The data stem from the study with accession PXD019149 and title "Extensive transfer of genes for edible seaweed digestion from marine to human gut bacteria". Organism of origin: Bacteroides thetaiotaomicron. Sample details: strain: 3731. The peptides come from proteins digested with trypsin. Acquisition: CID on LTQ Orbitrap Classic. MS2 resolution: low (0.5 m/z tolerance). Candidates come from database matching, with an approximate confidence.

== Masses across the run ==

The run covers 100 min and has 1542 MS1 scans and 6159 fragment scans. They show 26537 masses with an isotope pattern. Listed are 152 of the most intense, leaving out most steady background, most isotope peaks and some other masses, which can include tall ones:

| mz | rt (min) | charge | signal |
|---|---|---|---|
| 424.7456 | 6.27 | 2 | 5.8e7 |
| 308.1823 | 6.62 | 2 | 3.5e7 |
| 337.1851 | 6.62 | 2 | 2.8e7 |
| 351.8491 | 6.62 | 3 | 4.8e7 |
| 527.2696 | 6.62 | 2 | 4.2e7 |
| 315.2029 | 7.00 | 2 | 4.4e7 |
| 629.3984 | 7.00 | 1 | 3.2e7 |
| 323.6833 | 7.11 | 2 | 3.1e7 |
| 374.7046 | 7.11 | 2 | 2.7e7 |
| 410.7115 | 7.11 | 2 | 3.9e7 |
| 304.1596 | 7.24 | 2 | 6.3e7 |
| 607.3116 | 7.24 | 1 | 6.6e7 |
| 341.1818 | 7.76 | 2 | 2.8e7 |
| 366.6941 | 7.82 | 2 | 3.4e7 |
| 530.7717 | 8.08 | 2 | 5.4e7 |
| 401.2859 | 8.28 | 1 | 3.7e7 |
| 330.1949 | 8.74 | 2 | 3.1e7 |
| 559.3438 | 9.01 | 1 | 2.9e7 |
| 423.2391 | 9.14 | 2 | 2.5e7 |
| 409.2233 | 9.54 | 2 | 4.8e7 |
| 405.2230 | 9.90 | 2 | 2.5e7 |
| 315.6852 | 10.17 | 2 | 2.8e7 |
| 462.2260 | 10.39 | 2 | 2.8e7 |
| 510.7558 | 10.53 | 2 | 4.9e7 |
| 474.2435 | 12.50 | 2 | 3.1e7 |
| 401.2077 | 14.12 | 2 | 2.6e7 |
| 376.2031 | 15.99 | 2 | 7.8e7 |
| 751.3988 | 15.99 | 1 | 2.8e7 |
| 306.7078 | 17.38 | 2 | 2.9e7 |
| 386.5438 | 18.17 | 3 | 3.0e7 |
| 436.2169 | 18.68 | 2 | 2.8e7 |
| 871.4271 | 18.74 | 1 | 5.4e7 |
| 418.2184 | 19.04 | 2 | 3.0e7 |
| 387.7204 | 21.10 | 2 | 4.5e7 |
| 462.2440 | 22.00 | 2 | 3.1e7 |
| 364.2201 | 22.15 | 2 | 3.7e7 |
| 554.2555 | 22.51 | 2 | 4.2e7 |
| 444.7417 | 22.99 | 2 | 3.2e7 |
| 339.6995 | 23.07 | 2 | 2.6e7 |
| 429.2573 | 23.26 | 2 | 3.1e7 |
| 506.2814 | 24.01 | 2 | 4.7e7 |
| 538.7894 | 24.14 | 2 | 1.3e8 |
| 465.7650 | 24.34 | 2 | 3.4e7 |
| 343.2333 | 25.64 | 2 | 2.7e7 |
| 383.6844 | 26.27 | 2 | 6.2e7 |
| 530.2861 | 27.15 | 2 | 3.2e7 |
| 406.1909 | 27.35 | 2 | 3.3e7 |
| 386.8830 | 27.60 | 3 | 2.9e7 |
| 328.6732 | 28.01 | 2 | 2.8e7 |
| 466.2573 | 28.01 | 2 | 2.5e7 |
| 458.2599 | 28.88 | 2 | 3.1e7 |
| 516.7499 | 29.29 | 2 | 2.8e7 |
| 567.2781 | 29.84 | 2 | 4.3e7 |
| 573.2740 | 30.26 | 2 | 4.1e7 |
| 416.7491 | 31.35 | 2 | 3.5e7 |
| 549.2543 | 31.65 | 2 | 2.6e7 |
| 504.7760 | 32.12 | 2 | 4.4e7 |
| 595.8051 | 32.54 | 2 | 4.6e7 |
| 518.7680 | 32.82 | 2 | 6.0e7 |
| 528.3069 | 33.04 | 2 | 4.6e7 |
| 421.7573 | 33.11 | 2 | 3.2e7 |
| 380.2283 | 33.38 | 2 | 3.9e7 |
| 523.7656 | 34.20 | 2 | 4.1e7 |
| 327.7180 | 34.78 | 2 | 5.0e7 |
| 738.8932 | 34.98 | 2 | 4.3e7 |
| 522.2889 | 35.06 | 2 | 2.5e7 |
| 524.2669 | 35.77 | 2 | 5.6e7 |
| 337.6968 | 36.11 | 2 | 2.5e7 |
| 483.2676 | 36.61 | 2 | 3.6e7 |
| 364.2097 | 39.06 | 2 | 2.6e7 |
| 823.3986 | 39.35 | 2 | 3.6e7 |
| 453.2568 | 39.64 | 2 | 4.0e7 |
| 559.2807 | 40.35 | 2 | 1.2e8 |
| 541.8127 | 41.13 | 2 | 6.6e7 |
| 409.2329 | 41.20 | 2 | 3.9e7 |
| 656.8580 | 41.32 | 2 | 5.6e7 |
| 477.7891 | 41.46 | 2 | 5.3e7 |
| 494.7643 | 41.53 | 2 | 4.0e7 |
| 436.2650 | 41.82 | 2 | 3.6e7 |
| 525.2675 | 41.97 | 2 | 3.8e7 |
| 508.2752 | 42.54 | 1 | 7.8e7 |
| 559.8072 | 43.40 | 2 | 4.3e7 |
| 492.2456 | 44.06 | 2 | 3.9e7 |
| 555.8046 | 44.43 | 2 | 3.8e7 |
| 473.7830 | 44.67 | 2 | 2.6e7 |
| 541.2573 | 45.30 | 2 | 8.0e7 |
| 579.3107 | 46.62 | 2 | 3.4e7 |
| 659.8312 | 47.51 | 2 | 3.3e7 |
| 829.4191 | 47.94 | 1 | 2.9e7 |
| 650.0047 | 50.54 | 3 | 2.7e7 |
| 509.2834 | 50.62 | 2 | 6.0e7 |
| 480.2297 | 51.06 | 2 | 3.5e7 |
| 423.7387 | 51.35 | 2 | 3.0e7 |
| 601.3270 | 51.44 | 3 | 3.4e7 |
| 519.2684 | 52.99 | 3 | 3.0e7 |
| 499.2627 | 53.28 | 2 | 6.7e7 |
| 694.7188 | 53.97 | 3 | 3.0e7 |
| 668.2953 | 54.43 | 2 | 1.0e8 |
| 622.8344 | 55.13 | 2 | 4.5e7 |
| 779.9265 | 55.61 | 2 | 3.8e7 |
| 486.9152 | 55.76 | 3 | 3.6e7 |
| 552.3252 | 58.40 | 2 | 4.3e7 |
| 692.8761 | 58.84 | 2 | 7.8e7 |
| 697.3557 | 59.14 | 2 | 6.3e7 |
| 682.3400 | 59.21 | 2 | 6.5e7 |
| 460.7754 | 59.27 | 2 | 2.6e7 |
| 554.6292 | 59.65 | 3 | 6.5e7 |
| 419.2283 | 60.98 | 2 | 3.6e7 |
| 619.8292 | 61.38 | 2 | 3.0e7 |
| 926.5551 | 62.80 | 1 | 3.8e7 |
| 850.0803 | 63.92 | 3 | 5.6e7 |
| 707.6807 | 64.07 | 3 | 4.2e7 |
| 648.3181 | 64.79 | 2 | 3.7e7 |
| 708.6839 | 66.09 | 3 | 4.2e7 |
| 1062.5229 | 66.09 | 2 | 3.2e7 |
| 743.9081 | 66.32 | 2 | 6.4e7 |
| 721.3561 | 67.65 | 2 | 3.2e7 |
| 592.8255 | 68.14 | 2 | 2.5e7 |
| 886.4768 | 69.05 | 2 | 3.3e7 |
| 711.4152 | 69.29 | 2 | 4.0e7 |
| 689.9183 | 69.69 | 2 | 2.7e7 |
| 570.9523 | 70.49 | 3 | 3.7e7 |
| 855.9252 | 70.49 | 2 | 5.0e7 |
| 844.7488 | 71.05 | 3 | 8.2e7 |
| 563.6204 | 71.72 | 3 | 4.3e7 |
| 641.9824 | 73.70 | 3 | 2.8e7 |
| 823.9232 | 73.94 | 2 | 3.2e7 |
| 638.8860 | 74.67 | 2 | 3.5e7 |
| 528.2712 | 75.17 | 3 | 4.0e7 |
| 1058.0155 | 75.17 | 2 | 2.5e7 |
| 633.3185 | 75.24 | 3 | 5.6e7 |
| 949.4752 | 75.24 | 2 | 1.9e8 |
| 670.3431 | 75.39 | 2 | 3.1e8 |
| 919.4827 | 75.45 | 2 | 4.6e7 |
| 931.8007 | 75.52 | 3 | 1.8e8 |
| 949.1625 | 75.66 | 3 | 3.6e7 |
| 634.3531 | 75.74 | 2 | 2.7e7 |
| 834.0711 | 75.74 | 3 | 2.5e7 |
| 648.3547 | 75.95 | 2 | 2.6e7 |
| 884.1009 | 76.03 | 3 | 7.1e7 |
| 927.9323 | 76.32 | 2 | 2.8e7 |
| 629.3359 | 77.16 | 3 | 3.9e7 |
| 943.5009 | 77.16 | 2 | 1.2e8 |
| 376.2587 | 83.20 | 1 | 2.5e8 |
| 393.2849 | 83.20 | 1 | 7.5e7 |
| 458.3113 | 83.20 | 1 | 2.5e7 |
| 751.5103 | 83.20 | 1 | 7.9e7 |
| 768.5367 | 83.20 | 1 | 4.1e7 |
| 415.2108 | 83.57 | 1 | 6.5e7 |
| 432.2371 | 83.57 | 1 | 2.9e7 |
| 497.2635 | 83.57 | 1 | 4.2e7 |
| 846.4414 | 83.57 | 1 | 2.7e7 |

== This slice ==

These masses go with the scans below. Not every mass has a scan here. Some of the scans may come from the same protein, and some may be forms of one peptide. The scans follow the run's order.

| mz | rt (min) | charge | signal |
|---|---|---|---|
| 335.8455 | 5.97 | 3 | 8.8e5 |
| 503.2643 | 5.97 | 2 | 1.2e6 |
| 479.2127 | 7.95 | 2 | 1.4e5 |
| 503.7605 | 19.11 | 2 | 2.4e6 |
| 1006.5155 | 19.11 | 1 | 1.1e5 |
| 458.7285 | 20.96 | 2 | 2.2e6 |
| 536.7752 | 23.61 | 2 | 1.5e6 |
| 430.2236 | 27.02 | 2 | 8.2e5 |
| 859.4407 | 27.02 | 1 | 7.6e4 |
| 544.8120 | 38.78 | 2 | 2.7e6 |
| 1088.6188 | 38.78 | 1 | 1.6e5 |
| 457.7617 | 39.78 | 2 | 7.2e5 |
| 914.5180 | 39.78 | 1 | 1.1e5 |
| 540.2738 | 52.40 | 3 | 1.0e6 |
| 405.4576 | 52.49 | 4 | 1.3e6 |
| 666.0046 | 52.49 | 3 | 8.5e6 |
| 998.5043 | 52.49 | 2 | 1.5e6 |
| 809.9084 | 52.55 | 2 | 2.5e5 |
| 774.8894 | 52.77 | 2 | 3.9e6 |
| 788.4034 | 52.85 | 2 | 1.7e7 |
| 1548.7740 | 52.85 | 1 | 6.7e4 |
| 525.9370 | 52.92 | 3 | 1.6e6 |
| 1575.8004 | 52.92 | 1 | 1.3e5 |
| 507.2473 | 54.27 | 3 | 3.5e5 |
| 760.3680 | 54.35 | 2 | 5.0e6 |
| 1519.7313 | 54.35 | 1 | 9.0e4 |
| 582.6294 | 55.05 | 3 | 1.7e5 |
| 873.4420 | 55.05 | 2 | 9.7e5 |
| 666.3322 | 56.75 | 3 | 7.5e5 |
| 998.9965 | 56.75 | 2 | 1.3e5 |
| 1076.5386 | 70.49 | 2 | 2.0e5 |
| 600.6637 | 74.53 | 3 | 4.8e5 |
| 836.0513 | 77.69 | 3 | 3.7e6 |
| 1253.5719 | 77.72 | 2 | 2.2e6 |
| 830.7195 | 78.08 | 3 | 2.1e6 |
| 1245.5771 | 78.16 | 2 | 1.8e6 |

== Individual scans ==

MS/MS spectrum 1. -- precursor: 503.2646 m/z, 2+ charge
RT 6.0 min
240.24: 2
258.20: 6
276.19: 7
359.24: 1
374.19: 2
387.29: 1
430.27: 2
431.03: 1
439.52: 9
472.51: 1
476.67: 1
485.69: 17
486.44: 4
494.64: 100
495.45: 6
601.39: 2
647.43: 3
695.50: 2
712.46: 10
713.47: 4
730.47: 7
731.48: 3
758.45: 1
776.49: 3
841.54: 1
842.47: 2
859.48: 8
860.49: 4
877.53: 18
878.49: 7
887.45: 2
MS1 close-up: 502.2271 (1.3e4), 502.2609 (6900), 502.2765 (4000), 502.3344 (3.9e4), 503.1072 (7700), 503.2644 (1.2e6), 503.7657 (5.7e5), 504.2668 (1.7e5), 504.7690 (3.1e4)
Marked peaks: 276.19: y_2 | 439.52: y_7^2 | 494.64: precursor-18^2 | 601.39: b_5 | 647.43: y_5 | 712.46: b_6-18 | 730.47: b_6 | 731.48: b_6 M+1 | 776.49: y_6 | 859.48: b_7 | 877.53: y_7 | 878.49: y_7 M+1
Interpretation: KTENKEEK
Chance of being right: 0.99
Protein: Heat shock protein Hsp20 (ERS852557_02001, A0A174RZ40)

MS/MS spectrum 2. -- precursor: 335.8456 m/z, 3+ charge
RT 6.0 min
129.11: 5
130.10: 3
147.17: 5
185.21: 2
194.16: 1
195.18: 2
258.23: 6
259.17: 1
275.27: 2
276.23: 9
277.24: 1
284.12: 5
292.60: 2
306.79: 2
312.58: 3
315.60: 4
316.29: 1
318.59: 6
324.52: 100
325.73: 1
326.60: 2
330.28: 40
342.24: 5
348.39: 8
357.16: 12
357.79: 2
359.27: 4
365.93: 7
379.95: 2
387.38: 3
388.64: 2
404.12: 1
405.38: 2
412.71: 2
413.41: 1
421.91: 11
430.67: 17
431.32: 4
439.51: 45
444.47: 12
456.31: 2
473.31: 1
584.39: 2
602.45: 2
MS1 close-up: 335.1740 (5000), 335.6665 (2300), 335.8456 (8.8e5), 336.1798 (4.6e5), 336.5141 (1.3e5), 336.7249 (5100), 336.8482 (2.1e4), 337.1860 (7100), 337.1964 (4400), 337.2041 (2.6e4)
Marked peaks: 129.11: y_1-18 | 147.17: y_1 | 276.23: y_2 | 324.52: y_5^2 | 330.28: precursor-18^3 | 342.24: b_3-17 | 357.16: b_6-18^2 or b_6-17^2 | 359.27: b_3 | 365.93: b_6^2 | 405.38: y_3 | 439.51: y_7^2
Interpretation: KTENKEEK
Chance of being right: 0.99
Protein: Heat shock protein Hsp20 (ERS852557_02001, A0A174RZ40)

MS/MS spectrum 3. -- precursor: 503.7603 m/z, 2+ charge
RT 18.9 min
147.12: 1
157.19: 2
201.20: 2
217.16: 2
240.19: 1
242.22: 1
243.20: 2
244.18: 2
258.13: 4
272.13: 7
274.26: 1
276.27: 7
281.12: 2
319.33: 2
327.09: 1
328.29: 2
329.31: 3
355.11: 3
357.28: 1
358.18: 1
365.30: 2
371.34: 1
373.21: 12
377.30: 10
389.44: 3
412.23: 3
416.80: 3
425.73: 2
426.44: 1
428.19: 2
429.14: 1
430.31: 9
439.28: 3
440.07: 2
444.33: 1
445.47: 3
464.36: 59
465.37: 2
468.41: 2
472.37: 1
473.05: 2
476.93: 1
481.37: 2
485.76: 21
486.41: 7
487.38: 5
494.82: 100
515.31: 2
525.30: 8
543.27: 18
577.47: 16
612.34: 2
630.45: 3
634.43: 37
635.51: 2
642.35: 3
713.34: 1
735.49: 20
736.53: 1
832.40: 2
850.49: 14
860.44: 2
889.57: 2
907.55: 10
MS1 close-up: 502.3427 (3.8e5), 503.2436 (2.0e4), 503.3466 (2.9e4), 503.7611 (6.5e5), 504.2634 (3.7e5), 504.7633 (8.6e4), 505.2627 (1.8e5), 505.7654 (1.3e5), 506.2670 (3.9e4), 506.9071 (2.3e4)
Marked peaks: 272.13: b_3 | 276.27: y_2 | 355.11: b_4-18 | 373.21: b_4 | 377.30: y_3 | 412.23: b_5-18 | 425.73: y_8^2 | 430.31: b_5 | 464.36: y_4 | 465.37: y_4 M+1 | 494.82: precursor-18^2 | 525.30: b_6-18 | 543.27: b_6 | 577.47: y_5 | 630.45: b_7 | 634.43: y_6 | 635.51: y_6 M+1 | 735.49: y_7 | 736.53: y_7 M+1 | 850.49: y_8 | 889.57: y_9-18 | 907.55: y_9
Interpretation: VGDTGISTTR
Chance of being right: 0.99
Protein: NfeD family protein (KQP68_21010, A0ABD7U1N6)

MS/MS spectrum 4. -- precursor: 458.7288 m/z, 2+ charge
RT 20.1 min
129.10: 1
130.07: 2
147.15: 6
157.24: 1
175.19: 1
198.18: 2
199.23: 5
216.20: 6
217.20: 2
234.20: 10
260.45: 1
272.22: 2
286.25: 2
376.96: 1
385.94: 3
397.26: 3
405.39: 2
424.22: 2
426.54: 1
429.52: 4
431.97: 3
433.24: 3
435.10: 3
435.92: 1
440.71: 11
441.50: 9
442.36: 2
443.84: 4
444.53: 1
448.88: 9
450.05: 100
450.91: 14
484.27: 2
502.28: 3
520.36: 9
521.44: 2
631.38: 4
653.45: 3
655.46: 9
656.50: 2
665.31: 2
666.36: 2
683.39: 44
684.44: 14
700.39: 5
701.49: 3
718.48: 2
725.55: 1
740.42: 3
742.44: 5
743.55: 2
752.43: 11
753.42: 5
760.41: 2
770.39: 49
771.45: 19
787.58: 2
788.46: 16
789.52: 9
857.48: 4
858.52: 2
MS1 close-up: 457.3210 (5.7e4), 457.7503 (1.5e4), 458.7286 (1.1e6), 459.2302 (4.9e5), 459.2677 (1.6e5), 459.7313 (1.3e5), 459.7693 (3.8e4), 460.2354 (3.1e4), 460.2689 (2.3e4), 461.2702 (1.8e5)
Marked peaks: 147.15: y_1 | 216.20: y_2-18 | 234.20: y_2 | 286.25: b_2 | 397.26: y_3 | 433.24: b_3 | 450.05: precursor-18^2 | 484.27: y_4 | 502.28: b_4-18 | 520.36: b_4 | 521.44: b_4 M+1 | 631.38: y_5 | 655.46: a_5 | 665.31: b_5-18 | 683.39: b_5 | 684.44: b_5 M+1 | 752.43: b_6-18 | 760.41: y_6 | 770.39: b_6 | 771.45: b_6 M+1
Interpretation: REFSYSK
Chance of being right: 0.99
Protein: Heat shock protein Hsp20 (ERS852557_02001, A0A174RZ40)

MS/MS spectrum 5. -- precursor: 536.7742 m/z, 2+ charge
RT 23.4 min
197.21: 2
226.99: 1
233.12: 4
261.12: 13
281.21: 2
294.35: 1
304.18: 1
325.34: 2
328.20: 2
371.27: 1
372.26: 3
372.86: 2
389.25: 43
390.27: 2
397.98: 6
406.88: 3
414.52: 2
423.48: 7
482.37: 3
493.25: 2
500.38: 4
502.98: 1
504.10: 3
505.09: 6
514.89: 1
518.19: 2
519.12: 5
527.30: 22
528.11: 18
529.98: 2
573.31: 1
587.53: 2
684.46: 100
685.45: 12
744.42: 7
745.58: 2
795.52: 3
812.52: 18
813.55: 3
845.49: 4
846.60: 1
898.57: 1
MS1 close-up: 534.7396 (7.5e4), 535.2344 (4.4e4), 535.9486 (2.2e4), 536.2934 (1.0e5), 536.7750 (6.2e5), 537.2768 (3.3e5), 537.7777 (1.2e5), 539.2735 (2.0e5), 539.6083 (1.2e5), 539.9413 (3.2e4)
Marked peaks: 233.12: a_2 | 261.12: b_2 | 372.26: b_3-17 | 389.25: b_3 | 390.27: b_3 M+1 | 406.88: y_7^2 | 482.37: y_4-18 | 500.38: y_4 | 527.30: precursor-18^2 | 573.31: b_5 | 684.46: y_6 | 685.45: y_6 M+1 | 795.52: y_7-17 | 812.52: y_7 | 813.55: y_7 M+1
Interpretation: M(+15.99)LQPSPVER
Chance of being right: 0.99
Protein: Glutamate decarboxylase (gadB, A0A174WFK4)

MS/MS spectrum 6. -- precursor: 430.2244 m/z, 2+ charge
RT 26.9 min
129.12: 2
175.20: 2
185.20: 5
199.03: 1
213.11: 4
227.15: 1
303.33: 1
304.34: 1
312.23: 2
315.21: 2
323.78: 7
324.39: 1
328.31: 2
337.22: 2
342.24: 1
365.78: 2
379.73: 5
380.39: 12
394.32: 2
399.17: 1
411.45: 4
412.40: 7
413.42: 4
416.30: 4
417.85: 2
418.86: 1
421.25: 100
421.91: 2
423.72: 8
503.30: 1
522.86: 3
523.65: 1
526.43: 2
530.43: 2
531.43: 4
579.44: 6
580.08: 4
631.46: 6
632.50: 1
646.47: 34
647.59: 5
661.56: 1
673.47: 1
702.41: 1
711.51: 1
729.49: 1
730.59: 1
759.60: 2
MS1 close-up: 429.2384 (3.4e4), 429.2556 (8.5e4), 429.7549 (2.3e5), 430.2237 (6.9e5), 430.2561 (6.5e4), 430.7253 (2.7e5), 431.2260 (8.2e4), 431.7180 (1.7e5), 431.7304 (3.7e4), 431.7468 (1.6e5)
Marked peaks: 175.20: y_1 | 365.78: y_6^2 | 421.25: precursor-18^2
Interpretation: EGFLTHR
Chance of being right: 0.90
Protein: Uncharacterized protein (BatF92_26410, A0A139L124)

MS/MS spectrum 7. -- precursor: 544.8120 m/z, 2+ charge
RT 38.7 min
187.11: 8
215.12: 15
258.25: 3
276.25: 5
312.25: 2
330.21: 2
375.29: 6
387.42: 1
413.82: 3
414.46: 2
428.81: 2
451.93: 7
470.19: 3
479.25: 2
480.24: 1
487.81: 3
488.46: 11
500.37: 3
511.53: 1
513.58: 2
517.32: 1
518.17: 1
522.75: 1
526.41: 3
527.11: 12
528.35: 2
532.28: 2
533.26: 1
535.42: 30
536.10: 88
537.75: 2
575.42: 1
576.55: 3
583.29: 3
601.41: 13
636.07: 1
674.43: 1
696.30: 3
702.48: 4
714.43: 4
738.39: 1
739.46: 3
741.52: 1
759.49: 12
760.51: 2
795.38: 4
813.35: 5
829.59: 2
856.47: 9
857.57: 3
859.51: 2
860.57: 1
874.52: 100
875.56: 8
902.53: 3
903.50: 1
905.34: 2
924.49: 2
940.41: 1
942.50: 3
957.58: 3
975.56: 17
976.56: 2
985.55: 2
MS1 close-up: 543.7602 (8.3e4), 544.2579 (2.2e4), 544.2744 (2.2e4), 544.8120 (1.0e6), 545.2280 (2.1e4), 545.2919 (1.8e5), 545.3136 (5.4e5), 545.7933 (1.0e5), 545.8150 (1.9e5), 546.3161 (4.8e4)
Marked peaks: 187.11: a_2 | 215.12: b_2 | 258.25: y_2-18 | 276.25: y_2 | 312.25: b_3-18 | 330.21: b_3 | 375.29: y_3 | 488.46: y_4 or y_9^2 | 536.10: precursor-18^2 | 601.41: y_5 | 702.48: y_6 | 714.43: b_7 | 759.49: y_7 | 760.51: y_7 M+1 | 813.35: b_8 | 856.47: y_8-18 | 874.52: y_8 | 875.56: y_8 M+1 | 942.50: b_9 | 957.58: y_9-18 | 975.56: y_9 | 976.56: y_9 M+1
Interpretation: ITDGTILVEK
Chance of being right: 0.99
Protein: NfeD family protein (KQP68_21010, A0ABD7U1N6)

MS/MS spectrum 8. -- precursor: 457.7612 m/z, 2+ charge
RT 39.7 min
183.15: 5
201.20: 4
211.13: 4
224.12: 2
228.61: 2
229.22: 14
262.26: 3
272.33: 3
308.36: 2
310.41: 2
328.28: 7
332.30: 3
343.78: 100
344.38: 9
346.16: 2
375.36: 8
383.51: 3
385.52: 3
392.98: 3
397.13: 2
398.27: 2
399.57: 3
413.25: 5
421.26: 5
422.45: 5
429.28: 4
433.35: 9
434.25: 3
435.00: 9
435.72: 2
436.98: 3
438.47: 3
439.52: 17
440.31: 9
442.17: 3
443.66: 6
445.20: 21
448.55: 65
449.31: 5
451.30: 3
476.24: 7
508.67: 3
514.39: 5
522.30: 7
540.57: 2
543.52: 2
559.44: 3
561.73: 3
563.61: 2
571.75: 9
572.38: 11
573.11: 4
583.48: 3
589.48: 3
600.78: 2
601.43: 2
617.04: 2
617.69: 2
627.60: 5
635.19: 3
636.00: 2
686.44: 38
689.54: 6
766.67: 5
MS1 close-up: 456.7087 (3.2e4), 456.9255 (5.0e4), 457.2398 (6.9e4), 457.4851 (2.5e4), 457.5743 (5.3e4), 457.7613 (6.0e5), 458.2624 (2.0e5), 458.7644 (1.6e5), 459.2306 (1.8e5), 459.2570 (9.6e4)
Marked peaks: 201.20: a_2 | 211.13: b_2-18 | 229.22: b_2 | 262.26: y_2 | 343.78: y_6^2 | 375.36: y_3 | 421.26: b_4-18 | 439.52: b_4 | 448.55: precursor-18^2 | 522.30: b_5-18 | 572.38: y_5-17 | 589.48: y_5 | 686.44: y_6
Interpretation: EVPLTLDK
Chance of being right: 0.99
Protein: Glutamate decarboxylase (gadB, A0A174WFK4)

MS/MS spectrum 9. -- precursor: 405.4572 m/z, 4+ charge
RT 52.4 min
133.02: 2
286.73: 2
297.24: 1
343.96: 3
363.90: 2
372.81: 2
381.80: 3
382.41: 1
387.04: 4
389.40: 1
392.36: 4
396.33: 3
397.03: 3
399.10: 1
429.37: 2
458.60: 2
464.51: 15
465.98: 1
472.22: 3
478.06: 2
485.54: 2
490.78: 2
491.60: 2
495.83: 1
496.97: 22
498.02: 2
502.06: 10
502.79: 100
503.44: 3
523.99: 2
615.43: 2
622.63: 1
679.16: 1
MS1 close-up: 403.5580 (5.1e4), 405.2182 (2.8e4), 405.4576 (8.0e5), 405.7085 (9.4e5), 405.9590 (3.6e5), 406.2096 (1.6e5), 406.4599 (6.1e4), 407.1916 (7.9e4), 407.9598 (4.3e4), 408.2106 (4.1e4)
Marked peaks: 381.80: y_6^2 | 392.36: y_9^3 | 429.37: b_7^2 | 464.51: y_11^3 | 496.97: y_12-18^3 or y_12-17^3 | 502.06: y_4 | 502.79: b_8^2 or y_12^3 | 523.99: y_8^2
Interpretation: IDTDKFHFIKPEE
Chance of being right: 0.98
Protein: Uncharacterized protein (BatF92_26410, A0A139L124)

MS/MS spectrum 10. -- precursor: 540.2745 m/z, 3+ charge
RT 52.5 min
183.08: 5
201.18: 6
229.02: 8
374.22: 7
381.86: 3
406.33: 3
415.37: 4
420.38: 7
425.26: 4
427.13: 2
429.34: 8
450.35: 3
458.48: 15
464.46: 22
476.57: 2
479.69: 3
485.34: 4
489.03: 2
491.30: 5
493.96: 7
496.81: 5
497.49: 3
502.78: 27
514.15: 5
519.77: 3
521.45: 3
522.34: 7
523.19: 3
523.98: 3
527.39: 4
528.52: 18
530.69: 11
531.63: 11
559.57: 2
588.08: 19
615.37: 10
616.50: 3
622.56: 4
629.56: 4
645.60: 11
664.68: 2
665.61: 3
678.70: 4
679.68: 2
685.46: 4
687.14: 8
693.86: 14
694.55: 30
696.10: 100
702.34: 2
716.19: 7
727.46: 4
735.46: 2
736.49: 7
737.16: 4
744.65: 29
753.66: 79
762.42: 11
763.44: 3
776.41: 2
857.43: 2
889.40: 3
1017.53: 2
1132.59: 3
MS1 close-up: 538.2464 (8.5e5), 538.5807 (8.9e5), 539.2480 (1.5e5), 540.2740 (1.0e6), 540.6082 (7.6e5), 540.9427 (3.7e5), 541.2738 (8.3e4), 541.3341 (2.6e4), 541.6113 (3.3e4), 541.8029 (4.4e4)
Same neutral mass as scan 9, in a different charge state and at about the same time. The peaks in common include that scan's b_7^2, y_6^2, y_8^2 and y_11^3.
Marked peaks: 201.18: a_2 | 229.02: b_2 | 374.22: y_3 | 381.86: y_6^2 | 427.13: b_4-18 | 429.34: b_7^2 | 450.35: y_7^2 | 458.48: y_11-18^3 | 464.46: y_11^3 | 502.78: b_8^2 or y_12^3 | 523.98: y_8^2 | 588.08: y_9^2 | 615.37: y_5 | 616.50: y_5 M+1 | 645.60: y_10^2 | 696.10: y_11^2 | 702.34: b_6-18 | 736.49: b_12^2 | 753.66: y_12^2 | 762.42: y_6 | 763.44: y_6 M+1 | 857.43: b_7
Interpretation: IDTDKFHFIKPEE
Chance of being right: 0.99
Protein: Uncharacterized protein (BatF92_26410, A0A139L124)

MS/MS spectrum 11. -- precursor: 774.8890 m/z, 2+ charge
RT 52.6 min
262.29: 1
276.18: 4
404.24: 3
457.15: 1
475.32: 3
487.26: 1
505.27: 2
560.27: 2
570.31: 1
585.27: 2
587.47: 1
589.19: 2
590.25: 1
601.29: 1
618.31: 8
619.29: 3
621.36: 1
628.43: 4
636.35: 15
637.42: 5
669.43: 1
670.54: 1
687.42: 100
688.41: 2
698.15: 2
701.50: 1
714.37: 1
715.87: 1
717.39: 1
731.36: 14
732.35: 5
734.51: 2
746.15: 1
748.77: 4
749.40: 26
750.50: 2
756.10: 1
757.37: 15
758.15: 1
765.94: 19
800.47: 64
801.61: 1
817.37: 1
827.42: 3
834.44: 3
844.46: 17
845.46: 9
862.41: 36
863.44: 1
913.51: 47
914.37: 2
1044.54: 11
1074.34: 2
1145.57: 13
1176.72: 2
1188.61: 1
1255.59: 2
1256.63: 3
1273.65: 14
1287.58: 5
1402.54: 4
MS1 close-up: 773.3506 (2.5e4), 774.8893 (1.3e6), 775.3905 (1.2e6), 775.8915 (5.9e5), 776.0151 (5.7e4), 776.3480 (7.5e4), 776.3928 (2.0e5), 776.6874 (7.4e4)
Marked peaks: 276.18: b_2 | 404.24: b_3 | 475.32: y_4 | 505.27: b_4 | 618.31: b_5-18 | 628.43: y_11-18^2 | 636.35: b_5 | 687.42: y_6 | 688.41: y_6 M+1 | 731.36: b_6-18 | 749.40: b_6 | 750.50: b_6 M+1 | 765.94: precursor-18^2 | 800.47: y_7 | 801.61: y_7 M+1 | 834.44: a_7 | 844.46: b_7-18 | 862.41: b_7 | 863.44: b_7 M+1 | 913.51: y_8 | 914.37: y_8 M+1 | 1044.54: y_9 | 1145.57: y_10 | 1256.63: y_11-17 | 1273.65: y_11 | 1287.58: b_11 | 1402.54: b_12
Interpretation: FQQTMILPDNVDK
Chance of being right: 0.99
Protein: Heat shock protein Hsp20 (ERS852557_02001, A0A174RZ40)

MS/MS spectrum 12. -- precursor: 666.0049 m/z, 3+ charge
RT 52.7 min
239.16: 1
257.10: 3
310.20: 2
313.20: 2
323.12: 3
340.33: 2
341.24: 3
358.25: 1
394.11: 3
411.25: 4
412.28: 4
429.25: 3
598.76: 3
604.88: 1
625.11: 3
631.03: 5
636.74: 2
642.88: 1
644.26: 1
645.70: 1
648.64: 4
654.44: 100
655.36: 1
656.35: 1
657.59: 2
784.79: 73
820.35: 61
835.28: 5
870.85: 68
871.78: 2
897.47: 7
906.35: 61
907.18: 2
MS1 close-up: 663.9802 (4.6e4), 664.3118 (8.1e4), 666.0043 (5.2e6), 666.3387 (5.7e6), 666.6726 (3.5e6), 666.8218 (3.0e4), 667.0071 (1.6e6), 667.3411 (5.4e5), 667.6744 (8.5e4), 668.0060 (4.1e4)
Marked peaks: 257.10: b_3 | 341.24: b_4-17 | 411.25: b_5-18 | 429.25: b_5 | 784.79: y_13^2 | 820.35: y_14^2 | 870.85: y_15^2 | 906.35: y_16^2
Interpretation: ANATAPAINVFETEKEYK
Chance of being right: 0.90
Protein: Heat shock protein Hsp20 (ERS852557_02001, A0A174RZ40)

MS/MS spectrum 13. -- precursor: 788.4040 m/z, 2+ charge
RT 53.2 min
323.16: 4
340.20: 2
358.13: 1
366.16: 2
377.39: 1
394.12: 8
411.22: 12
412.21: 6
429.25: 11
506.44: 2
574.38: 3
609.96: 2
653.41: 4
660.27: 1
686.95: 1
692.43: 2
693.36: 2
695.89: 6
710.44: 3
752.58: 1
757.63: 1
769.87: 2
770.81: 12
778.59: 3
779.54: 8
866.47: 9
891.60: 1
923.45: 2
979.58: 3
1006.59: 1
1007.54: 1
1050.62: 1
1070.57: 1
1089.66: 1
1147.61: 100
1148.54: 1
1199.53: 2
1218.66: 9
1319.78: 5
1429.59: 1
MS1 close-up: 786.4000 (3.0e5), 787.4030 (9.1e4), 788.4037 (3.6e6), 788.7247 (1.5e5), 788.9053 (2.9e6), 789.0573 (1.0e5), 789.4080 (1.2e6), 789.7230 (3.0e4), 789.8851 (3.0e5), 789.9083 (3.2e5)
Compared with scan 12, the neutral mass is about 420.20 Da lighter. Recurring here: that scan's b_5. Moved by the same mass, divided by the ion's charge: that scan's y_13^2 to 574.38 (y_10^2 here), y_16^2 to 695.89 (y_13^2 here).
Marked peaks: 340.20: b_4-18 | 411.22: b_5-18 | 429.25: b_5 | 574.38: y_10^2 | 653.41: y_5 | 692.43: b_8-18 | 695.89: y_13^2 | 710.44: b_8 | 779.54: precursor-18^2 | 866.47: y_7 | 979.58: y_8 | 1070.57: b_11 | 1147.61: y_10 | 1148.54: y_10 M+1 | 1218.66: y_11 | 1319.78: y_12
Interpretation: ANATAPAINVFETEK
Chance of being right: 0.99
Protein: Heat shock protein Hsp20 (ERS852557_02001, A0A174RZ40)

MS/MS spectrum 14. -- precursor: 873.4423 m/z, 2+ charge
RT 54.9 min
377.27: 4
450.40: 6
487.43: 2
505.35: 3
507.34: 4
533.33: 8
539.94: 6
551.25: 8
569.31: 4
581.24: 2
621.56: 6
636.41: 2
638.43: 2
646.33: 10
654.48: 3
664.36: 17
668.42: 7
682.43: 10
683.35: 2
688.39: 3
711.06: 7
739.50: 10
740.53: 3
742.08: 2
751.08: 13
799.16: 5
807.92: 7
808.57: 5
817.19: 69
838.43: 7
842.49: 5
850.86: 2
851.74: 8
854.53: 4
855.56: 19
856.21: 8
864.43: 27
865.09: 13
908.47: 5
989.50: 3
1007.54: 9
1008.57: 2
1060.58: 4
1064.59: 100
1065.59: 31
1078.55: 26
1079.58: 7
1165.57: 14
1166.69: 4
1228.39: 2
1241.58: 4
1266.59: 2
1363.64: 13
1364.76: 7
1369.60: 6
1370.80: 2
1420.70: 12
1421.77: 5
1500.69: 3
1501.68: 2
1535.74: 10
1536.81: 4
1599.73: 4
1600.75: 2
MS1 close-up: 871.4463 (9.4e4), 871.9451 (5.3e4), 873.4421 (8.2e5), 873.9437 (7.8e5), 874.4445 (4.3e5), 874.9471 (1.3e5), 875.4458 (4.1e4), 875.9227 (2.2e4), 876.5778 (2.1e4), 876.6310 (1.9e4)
Marked peaks: 377.27: y_3 | 505.35: y_4 | 581.24: b_6 | 654.48: a_7 | 664.36: b_7-18 | 668.42: y_5 | 682.43: b_7 | 683.35: b_7 M+1 | 711.06: y_13^2 | 739.50: y_6 | 740.53: y_6 M+1 | 817.19: y_15^2 | 838.43: y_7 | 864.43: precursor-18^2 | 908.47: b_9 | 989.50: b_10-18 | 1007.54: b_10 | 1008.57: b_10 M+1 | 1060.58: b_11-18 | 1064.59: y_9 | 1065.59: y_9 M+1 | 1078.55: b_11 | 1079.58: b_11 M+1 | 1165.57: y_10 | 1166.69: y_10 M+1 | 1241.58: b_12 | 1266.59: y_11 | 1363.64: y_12 | 1364.76: y_12 M+1 | 1369.60: b_13 | 1420.70: y_13 | 1421.77: y_13 M+1 | 1500.69: b_14 | 1501.68: b_14 M+1 | 1535.74: y_14 | 1536.81: y_14 M+1 | 1599.73: b_15 | 1600.75: b_15 M+1
Interpretation: IPDGPTTPEVAYQMVK
Chance of being right: 0.99
Protein: Glutamate decarboxylase (gadB, A0A174WFK4)

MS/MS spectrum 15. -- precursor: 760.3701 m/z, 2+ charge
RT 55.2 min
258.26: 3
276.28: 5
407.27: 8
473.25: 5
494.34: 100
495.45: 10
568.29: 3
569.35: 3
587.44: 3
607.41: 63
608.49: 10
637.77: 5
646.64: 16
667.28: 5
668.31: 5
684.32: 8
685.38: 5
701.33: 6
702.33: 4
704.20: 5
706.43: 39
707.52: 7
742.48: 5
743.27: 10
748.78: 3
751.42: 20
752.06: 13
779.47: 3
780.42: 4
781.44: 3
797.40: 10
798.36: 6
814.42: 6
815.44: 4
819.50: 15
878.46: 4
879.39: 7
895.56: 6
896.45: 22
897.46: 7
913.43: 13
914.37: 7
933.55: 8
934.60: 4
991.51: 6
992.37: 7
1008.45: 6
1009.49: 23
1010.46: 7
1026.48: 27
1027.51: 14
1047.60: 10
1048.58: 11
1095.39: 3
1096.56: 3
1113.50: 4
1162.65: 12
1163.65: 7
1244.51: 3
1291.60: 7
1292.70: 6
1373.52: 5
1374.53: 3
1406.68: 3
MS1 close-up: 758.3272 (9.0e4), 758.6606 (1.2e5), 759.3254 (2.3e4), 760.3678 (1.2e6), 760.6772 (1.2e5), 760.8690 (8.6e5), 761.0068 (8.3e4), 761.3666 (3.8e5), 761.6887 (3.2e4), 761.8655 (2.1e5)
Marked peaks: 258.26: y_2-18 | 276.28: y_2 | 407.27: y_3 | 473.25: b_4 | 494.34: y_4 | 495.45: y_4 M+1 | 607.41: y_5 | 608.49: y_5 M+1 | 646.64: y_11^2 | 684.32: b_6-17 | 701.33: b_6 | 706.43: y_6 | 707.52: y_6 M+1 | 751.42: precursor-18^2 | 797.40: b_7-17 | 798.36: b_7-17 M+1 | 814.42: b_7 | 815.44: b_7 M+1 | 819.50: y_7 | 895.56: b_8-18 | 896.45: b_8-17 | 897.46: b_8-17 M+1 | 913.43: b_8 | 914.37: b_8 M+1 | 933.55: y_8 | 934.60: y_8 M+1 | 1008.45: b_9-18 | 1009.49: b_9-17 | 1010.46: b_9-17 M+1 | 1026.48: b_9 | 1027.51: b_9 M+1 | 1047.60: y_9 | 1096.56: b_10-17 | 1113.50: b_10 | 1162.65: y_10 | 1163.65: y_10 M+1 | 1244.51: b_11 | 1291.60: y_11 | 1292.70: y_11 M+1 | 1373.52: b_12 | 1374.53: b_12 M+1 | 1406.68: y_12
Interpretation: IDEDNNLVISMEK
Chance of being right: 0.99
Protein: Heat shock protein Hsp20 (ERS852557_02001, A0A174RZ40)

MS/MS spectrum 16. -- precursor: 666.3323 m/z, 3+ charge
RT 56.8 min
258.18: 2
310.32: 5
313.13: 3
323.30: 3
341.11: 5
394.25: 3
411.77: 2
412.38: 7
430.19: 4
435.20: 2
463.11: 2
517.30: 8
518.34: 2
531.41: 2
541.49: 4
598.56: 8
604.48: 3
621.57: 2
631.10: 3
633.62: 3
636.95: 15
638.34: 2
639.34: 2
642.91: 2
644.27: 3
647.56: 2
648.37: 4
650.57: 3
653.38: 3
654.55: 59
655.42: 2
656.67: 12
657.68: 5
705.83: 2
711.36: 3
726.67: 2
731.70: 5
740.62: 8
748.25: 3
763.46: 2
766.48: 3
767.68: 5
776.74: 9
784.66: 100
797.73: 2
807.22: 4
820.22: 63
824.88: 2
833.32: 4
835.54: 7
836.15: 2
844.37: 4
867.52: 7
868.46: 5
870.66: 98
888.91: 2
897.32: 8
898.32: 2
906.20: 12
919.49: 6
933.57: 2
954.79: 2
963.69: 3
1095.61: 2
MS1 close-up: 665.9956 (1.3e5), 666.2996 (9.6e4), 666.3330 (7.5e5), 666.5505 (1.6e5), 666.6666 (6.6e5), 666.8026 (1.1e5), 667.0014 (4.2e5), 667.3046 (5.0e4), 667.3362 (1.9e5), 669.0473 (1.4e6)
Relative to scan 12, the neutral mass is about 0.98 Da heavier. Recurring here: scan 12's y_13^2, y_14^2, y_15^2 and y_16^2.
Marked peaks: 258.18: b_3 | 310.32: y_2 | 341.11: b_4-18 | 430.19: b_5 | 517.30: y_13-18^3 | 636.95: y_17-18^3 | 711.36: b_8 | 784.66: y_13^2 | 820.22: y_14^2 | 844.37: b_16^2 | 870.66: y_15^2 | 906.20: y_16^2 | 963.69: y_17^2
Interpretation: AN(+0.98)ATAPAINVFETEKEYK
Chance of being right: 0.95
Protein: Heat shock protein Hsp20 (ERS852557_02001, A0A174RZ40)

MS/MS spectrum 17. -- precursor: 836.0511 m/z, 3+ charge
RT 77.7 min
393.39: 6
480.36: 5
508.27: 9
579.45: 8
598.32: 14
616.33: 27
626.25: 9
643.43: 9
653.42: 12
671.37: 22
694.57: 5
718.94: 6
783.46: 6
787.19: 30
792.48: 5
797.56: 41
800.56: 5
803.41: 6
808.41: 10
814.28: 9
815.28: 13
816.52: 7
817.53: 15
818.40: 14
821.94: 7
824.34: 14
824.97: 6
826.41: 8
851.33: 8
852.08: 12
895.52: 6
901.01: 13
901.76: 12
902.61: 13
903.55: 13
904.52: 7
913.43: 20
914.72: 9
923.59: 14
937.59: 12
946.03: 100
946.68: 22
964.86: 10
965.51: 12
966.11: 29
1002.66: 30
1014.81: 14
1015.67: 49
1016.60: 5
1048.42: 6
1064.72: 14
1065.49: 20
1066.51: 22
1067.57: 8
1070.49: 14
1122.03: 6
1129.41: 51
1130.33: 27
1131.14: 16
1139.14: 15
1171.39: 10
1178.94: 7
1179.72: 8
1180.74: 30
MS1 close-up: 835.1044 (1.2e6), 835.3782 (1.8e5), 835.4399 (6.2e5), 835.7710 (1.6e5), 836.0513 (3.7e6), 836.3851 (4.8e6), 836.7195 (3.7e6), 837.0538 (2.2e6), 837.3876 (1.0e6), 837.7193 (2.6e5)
Marked peaks: 393.39: y_3 | 598.32: b_5-18 | 616.33: b_5 | 718.94: b_12^2 | 792.48: b_13^2 | 797.56: y_12^2 | 800.56: b_7 | 808.41: y_6 | 895.52: b_8-18 | 913.43: b_8 | 923.59: y_7 | 946.03: y_15^2 | 964.86: b_16^2 | 1002.66: y_16^2 | 1070.49: y_8 | 1122.03: b_18-18^2 | 1139.14: y_18^2 | 1180.74: b_19^2
Interpretation: TQSWLPSIFNDFFDNDWM(+15.99)VK
Chance of being right: 0.98
Protein: Heat shock protein Hsp20 (ERS852557_02001, A0A174RZ40)

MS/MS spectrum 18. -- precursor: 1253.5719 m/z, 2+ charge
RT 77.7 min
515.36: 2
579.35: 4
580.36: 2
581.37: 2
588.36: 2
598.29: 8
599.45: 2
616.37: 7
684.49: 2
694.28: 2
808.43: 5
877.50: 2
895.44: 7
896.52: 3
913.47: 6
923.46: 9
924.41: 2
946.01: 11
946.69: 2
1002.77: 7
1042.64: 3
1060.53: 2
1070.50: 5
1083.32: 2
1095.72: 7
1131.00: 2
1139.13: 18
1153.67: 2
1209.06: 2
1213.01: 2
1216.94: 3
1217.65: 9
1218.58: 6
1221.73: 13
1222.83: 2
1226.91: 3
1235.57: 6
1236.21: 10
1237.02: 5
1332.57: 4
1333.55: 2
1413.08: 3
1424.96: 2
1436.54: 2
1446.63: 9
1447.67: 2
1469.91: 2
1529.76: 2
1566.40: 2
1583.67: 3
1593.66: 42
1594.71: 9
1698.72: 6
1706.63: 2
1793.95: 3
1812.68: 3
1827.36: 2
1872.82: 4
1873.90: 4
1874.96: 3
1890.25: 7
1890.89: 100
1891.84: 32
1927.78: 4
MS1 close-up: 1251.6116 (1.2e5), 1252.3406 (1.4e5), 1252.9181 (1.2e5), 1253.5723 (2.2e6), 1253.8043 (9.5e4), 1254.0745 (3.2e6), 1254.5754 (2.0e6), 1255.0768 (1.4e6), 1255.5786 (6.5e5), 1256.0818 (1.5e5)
Same neutral mass as scan 17, at another charge and at about the same time. Shared peaks include scan 17's b_5, b_8, y_6, y_7, y_8, y_15^2 and y_18^2.
Marked peaks: 579.35: y_4 | 580.36: y_4 M+1 | 588.36: a_5 | 598.29: b_5-18 | 616.37: b_5 | 694.28: y_5 | 808.43: y_6 | 895.44: b_8-18 | 913.47: b_8 | 923.46: y_7 | 924.41: y_7 M+1 | 946.01: y_15^2 | 1042.64: b_9-18 | 1060.53: b_9 | 1070.50: y_8 | 1095.72: y_17^2 | 1139.13: y_18^2 | 1217.65: y_9 | 1218.58: y_9 M+1 | 1332.57: y_10 | 1333.55: y_10 M+1 | 1446.63: y_11 | 1447.67: y_11 M+1 | 1583.67: b_13 | 1593.66: y_12 | 1594.71: y_12 M+1 | 1698.72: b_14 | 1793.95: y_14 | 1872.82: y_15-18 | 1890.89: y_15 | 1891.84: y_15 M+1 | 1927.78: b_16
Interpretation: TQSWLPSIFNDFFDNDWM(+15.99)VK
Chance of being right: 0.98
Protein: Heat shock protein Hsp20 (ERS852557_02001, A0A174RZ40)

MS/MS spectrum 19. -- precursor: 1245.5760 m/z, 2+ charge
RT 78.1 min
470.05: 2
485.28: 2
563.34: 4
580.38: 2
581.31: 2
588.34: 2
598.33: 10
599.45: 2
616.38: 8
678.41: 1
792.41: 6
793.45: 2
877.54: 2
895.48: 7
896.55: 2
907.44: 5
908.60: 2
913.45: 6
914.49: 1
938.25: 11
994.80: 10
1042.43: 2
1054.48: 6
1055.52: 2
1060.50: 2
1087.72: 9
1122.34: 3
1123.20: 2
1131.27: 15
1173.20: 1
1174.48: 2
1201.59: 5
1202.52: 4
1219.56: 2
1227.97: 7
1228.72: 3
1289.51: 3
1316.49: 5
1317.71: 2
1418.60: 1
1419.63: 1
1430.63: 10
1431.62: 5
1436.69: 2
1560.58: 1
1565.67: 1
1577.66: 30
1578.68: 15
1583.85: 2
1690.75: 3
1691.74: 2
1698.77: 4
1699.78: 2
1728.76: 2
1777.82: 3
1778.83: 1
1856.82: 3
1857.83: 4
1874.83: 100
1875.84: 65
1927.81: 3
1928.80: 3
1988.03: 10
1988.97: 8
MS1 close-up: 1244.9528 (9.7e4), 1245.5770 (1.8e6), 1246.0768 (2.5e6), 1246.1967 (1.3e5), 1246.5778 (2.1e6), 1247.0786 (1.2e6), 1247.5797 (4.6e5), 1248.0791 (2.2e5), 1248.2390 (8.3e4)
Relative to scan 18, the neutral mass is about 15.99 Da lighter. The peaks in common include that scan's b_5, b_8, b_9, b_13, b_14 and b_16. Shifted by that mass: that scan's y_4 to 563.34, y_5 to 678.41, y_6 to 792.41, y_7 to 907.44, y_8 to 1054.48.
Marked peaks: 485.28: b_4-18 | 563.34: y_4 | 598.33: b_5-18 | 616.38: b_5 | 678.41: y_5 | 792.41: y_6 | 793.45: y_6 M+1 | 895.48: b_8-18 | 907.44: y_7 | 908.60: y_7 M+1 | 913.45: b_8 | 914.49: b_8 M+1 | 938.25: y_15^2 | 994.80: y_16^2 | 1054.48: y_8 | 1055.52: y_8 M+1 | 1060.50: b_9 | 1087.72: y_17^2 | 1131.27: y_18^2 | 1201.59: y_9 | 1202.52: y_9 M+1 | 1289.51: b_11 | 1316.49: y_10 | 1430.63: y_11 | 1431.62: y_11 M+1 | 1436.69: b_12 | 1577.66: y_12 | 1578.68: y_12 M+1 | 1583.85: b_13 | 1690.75: y_13 | 1691.74: y_13 M+1 | 1698.77: b_14 | 1699.78: b_14 M+1 | 1777.82: y_14 | 1778.83: y_14 M+1 | 1856.82: y_15-18 | 1857.83: y_15-17 | 1874.83: y_15 | 1875.84: y_15 M+1 | 1927.81: b_16 | 1928.80: b_16 M+1 | 1988.03: y_16 | 1988.97: y_16 M+1
Interpretation: TQSWLPSIFNDFFDNDWMVK
Chance of being right: 0.99
Protein: Heat shock protein Hsp20 (ERS852557_02001, A0A174RZ40)

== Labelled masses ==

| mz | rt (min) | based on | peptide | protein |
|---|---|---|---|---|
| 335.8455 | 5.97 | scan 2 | KTENKEEK | Heat shock protein Hsp20 (A0A174RZ40) |
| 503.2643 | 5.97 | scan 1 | KTENKEEK | Heat shock protein Hsp20 (A0A174RZ40) |
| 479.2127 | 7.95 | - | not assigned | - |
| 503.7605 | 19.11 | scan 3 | VGDTGISTTR | NfeD family protein (A0ABD7U1N6) |
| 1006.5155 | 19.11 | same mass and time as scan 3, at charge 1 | VGDTGISTTR | NfeD family protein (A0ABD7U1N6) |
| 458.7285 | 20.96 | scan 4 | REFSYSK | Heat shock protein Hsp20 (A0A174RZ40) |
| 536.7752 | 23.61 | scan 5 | M(+15.99)LQPSPVER | gadB |
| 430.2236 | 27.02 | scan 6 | EGFLTHR | Uncharacterized protein (A0A139L124) |
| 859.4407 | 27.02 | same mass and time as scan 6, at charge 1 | EGFLTHR | Uncharacterized protein (A0A139L124) |
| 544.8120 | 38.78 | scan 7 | ITDGTILVEK | NfeD family protein (A0ABD7U1N6) |
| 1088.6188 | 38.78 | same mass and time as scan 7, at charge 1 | ITDGTILVEK | NfeD family protein (A0ABD7U1N6) |
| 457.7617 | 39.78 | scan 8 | EVPLTLDK | gadB |
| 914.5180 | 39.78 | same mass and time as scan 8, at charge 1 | EVPLTLDK | gadB |
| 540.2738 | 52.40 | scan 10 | IDTDKFHFIKPEE | Uncharacterized protein (A0A139L124) |
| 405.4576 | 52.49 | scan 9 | IDTDKFHFIKPEE | Uncharacterized protein (A0A139L124) |
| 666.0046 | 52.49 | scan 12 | ANATAPAINVFETEKEYK | Heat shock protein Hsp20 (A0A174RZ40) |
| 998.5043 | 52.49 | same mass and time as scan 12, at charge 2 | ANATAPAINVFETEKEYK | Heat shock protein Hsp20 (A0A174RZ40) |
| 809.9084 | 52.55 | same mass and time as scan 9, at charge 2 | IDTDKFHFIKPEE | Uncharacterized protein (A0A139L124) |
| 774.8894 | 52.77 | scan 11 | FQQTMILPDNVDK | Heat shock protein Hsp20 (A0A174RZ40) |
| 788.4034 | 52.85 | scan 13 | ANATAPAINVFETEK | Heat shock protein Hsp20 (A0A174RZ40) |
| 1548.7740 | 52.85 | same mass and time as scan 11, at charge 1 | FQQTMILPDNVDK | Heat shock protein Hsp20 (A0A174RZ40) |
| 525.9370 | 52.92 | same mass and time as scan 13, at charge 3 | ANATAPAINVFETEK | Heat shock protein Hsp20 (A0A174RZ40) |
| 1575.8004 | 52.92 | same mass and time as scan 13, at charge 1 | ANATAPAINVFETEK | Heat shock protein Hsp20 (A0A174RZ40) |
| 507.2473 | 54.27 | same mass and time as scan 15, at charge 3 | IDEDNNLVISMEK | Heat shock protein Hsp20 (A0A174RZ40) |
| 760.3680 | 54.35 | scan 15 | IDEDNNLVISMEK | Heat shock protein Hsp20 (A0A174RZ40) |
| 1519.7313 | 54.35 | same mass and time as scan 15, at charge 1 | IDEDNNLVISMEK | Heat shock protein Hsp20 (A0A174RZ40) |
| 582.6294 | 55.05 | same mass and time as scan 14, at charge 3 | IPDGPTTPEVAYQMVK | gadB |
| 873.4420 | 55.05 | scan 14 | IPDGPTTPEVAYQMVK | gadB |
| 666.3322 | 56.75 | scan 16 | AN(+0.98)ATAPAINVFETEKEYK | Heat shock protein Hsp20 (A0A174RZ40) |
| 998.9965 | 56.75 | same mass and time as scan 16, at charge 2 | AN(+0.98)ATAPAINVFETEKEYK | Heat shock protein Hsp20 (A0A174RZ40) |
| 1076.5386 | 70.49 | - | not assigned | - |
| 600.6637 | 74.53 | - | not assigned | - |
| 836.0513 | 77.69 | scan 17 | TQSWLPSIFNDFFDNDWM(+15.99)VK | Heat shock protein Hsp20 (A0A174RZ40) |
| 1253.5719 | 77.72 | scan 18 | TQSWLPSIFNDFFDNDWM(+15.99)VK | Heat shock protein Hsp20 (A0A174RZ40) |
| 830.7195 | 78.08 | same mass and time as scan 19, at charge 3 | TQSWLPSIFNDFFDNDWMVK | Heat shock protein Hsp20 (A0A174RZ40) |
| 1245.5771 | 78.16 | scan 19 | TQSWLPSIFNDFFDNDWMVK | Heat shock protein Hsp20 (A0A174RZ40) |

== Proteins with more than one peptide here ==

- Scans 1, 2, 4, 11, 12, 13, 15, 16, 17, 18 and 19: 7 peptides of Heat shock protein Hsp20 (ERS852557_02001, A0A174RZ40). These scans cover residues 7-44, 61-81 and 89-108 of its 142 residues.
- Scans 3 and 7: 2 peptides of NfeD family protein (KQP68_21010, A0ABD7U1N6). These scans cover residues 101-110 and 144-153 of its 156 residues.
- Scans 5, 8 and 14: 3 peptides of Glutamate decarboxylase (gadB, A0A174WFK4). These scans cover residues 21-45 and 177-184 of its 481 residues.
- Scans 6, 9 and 10: 2 peptides of Uncharacterized protein (BatF92_26410, A0A139L124). These scans cover residues 60-66 and 121-133 of its 133 residues.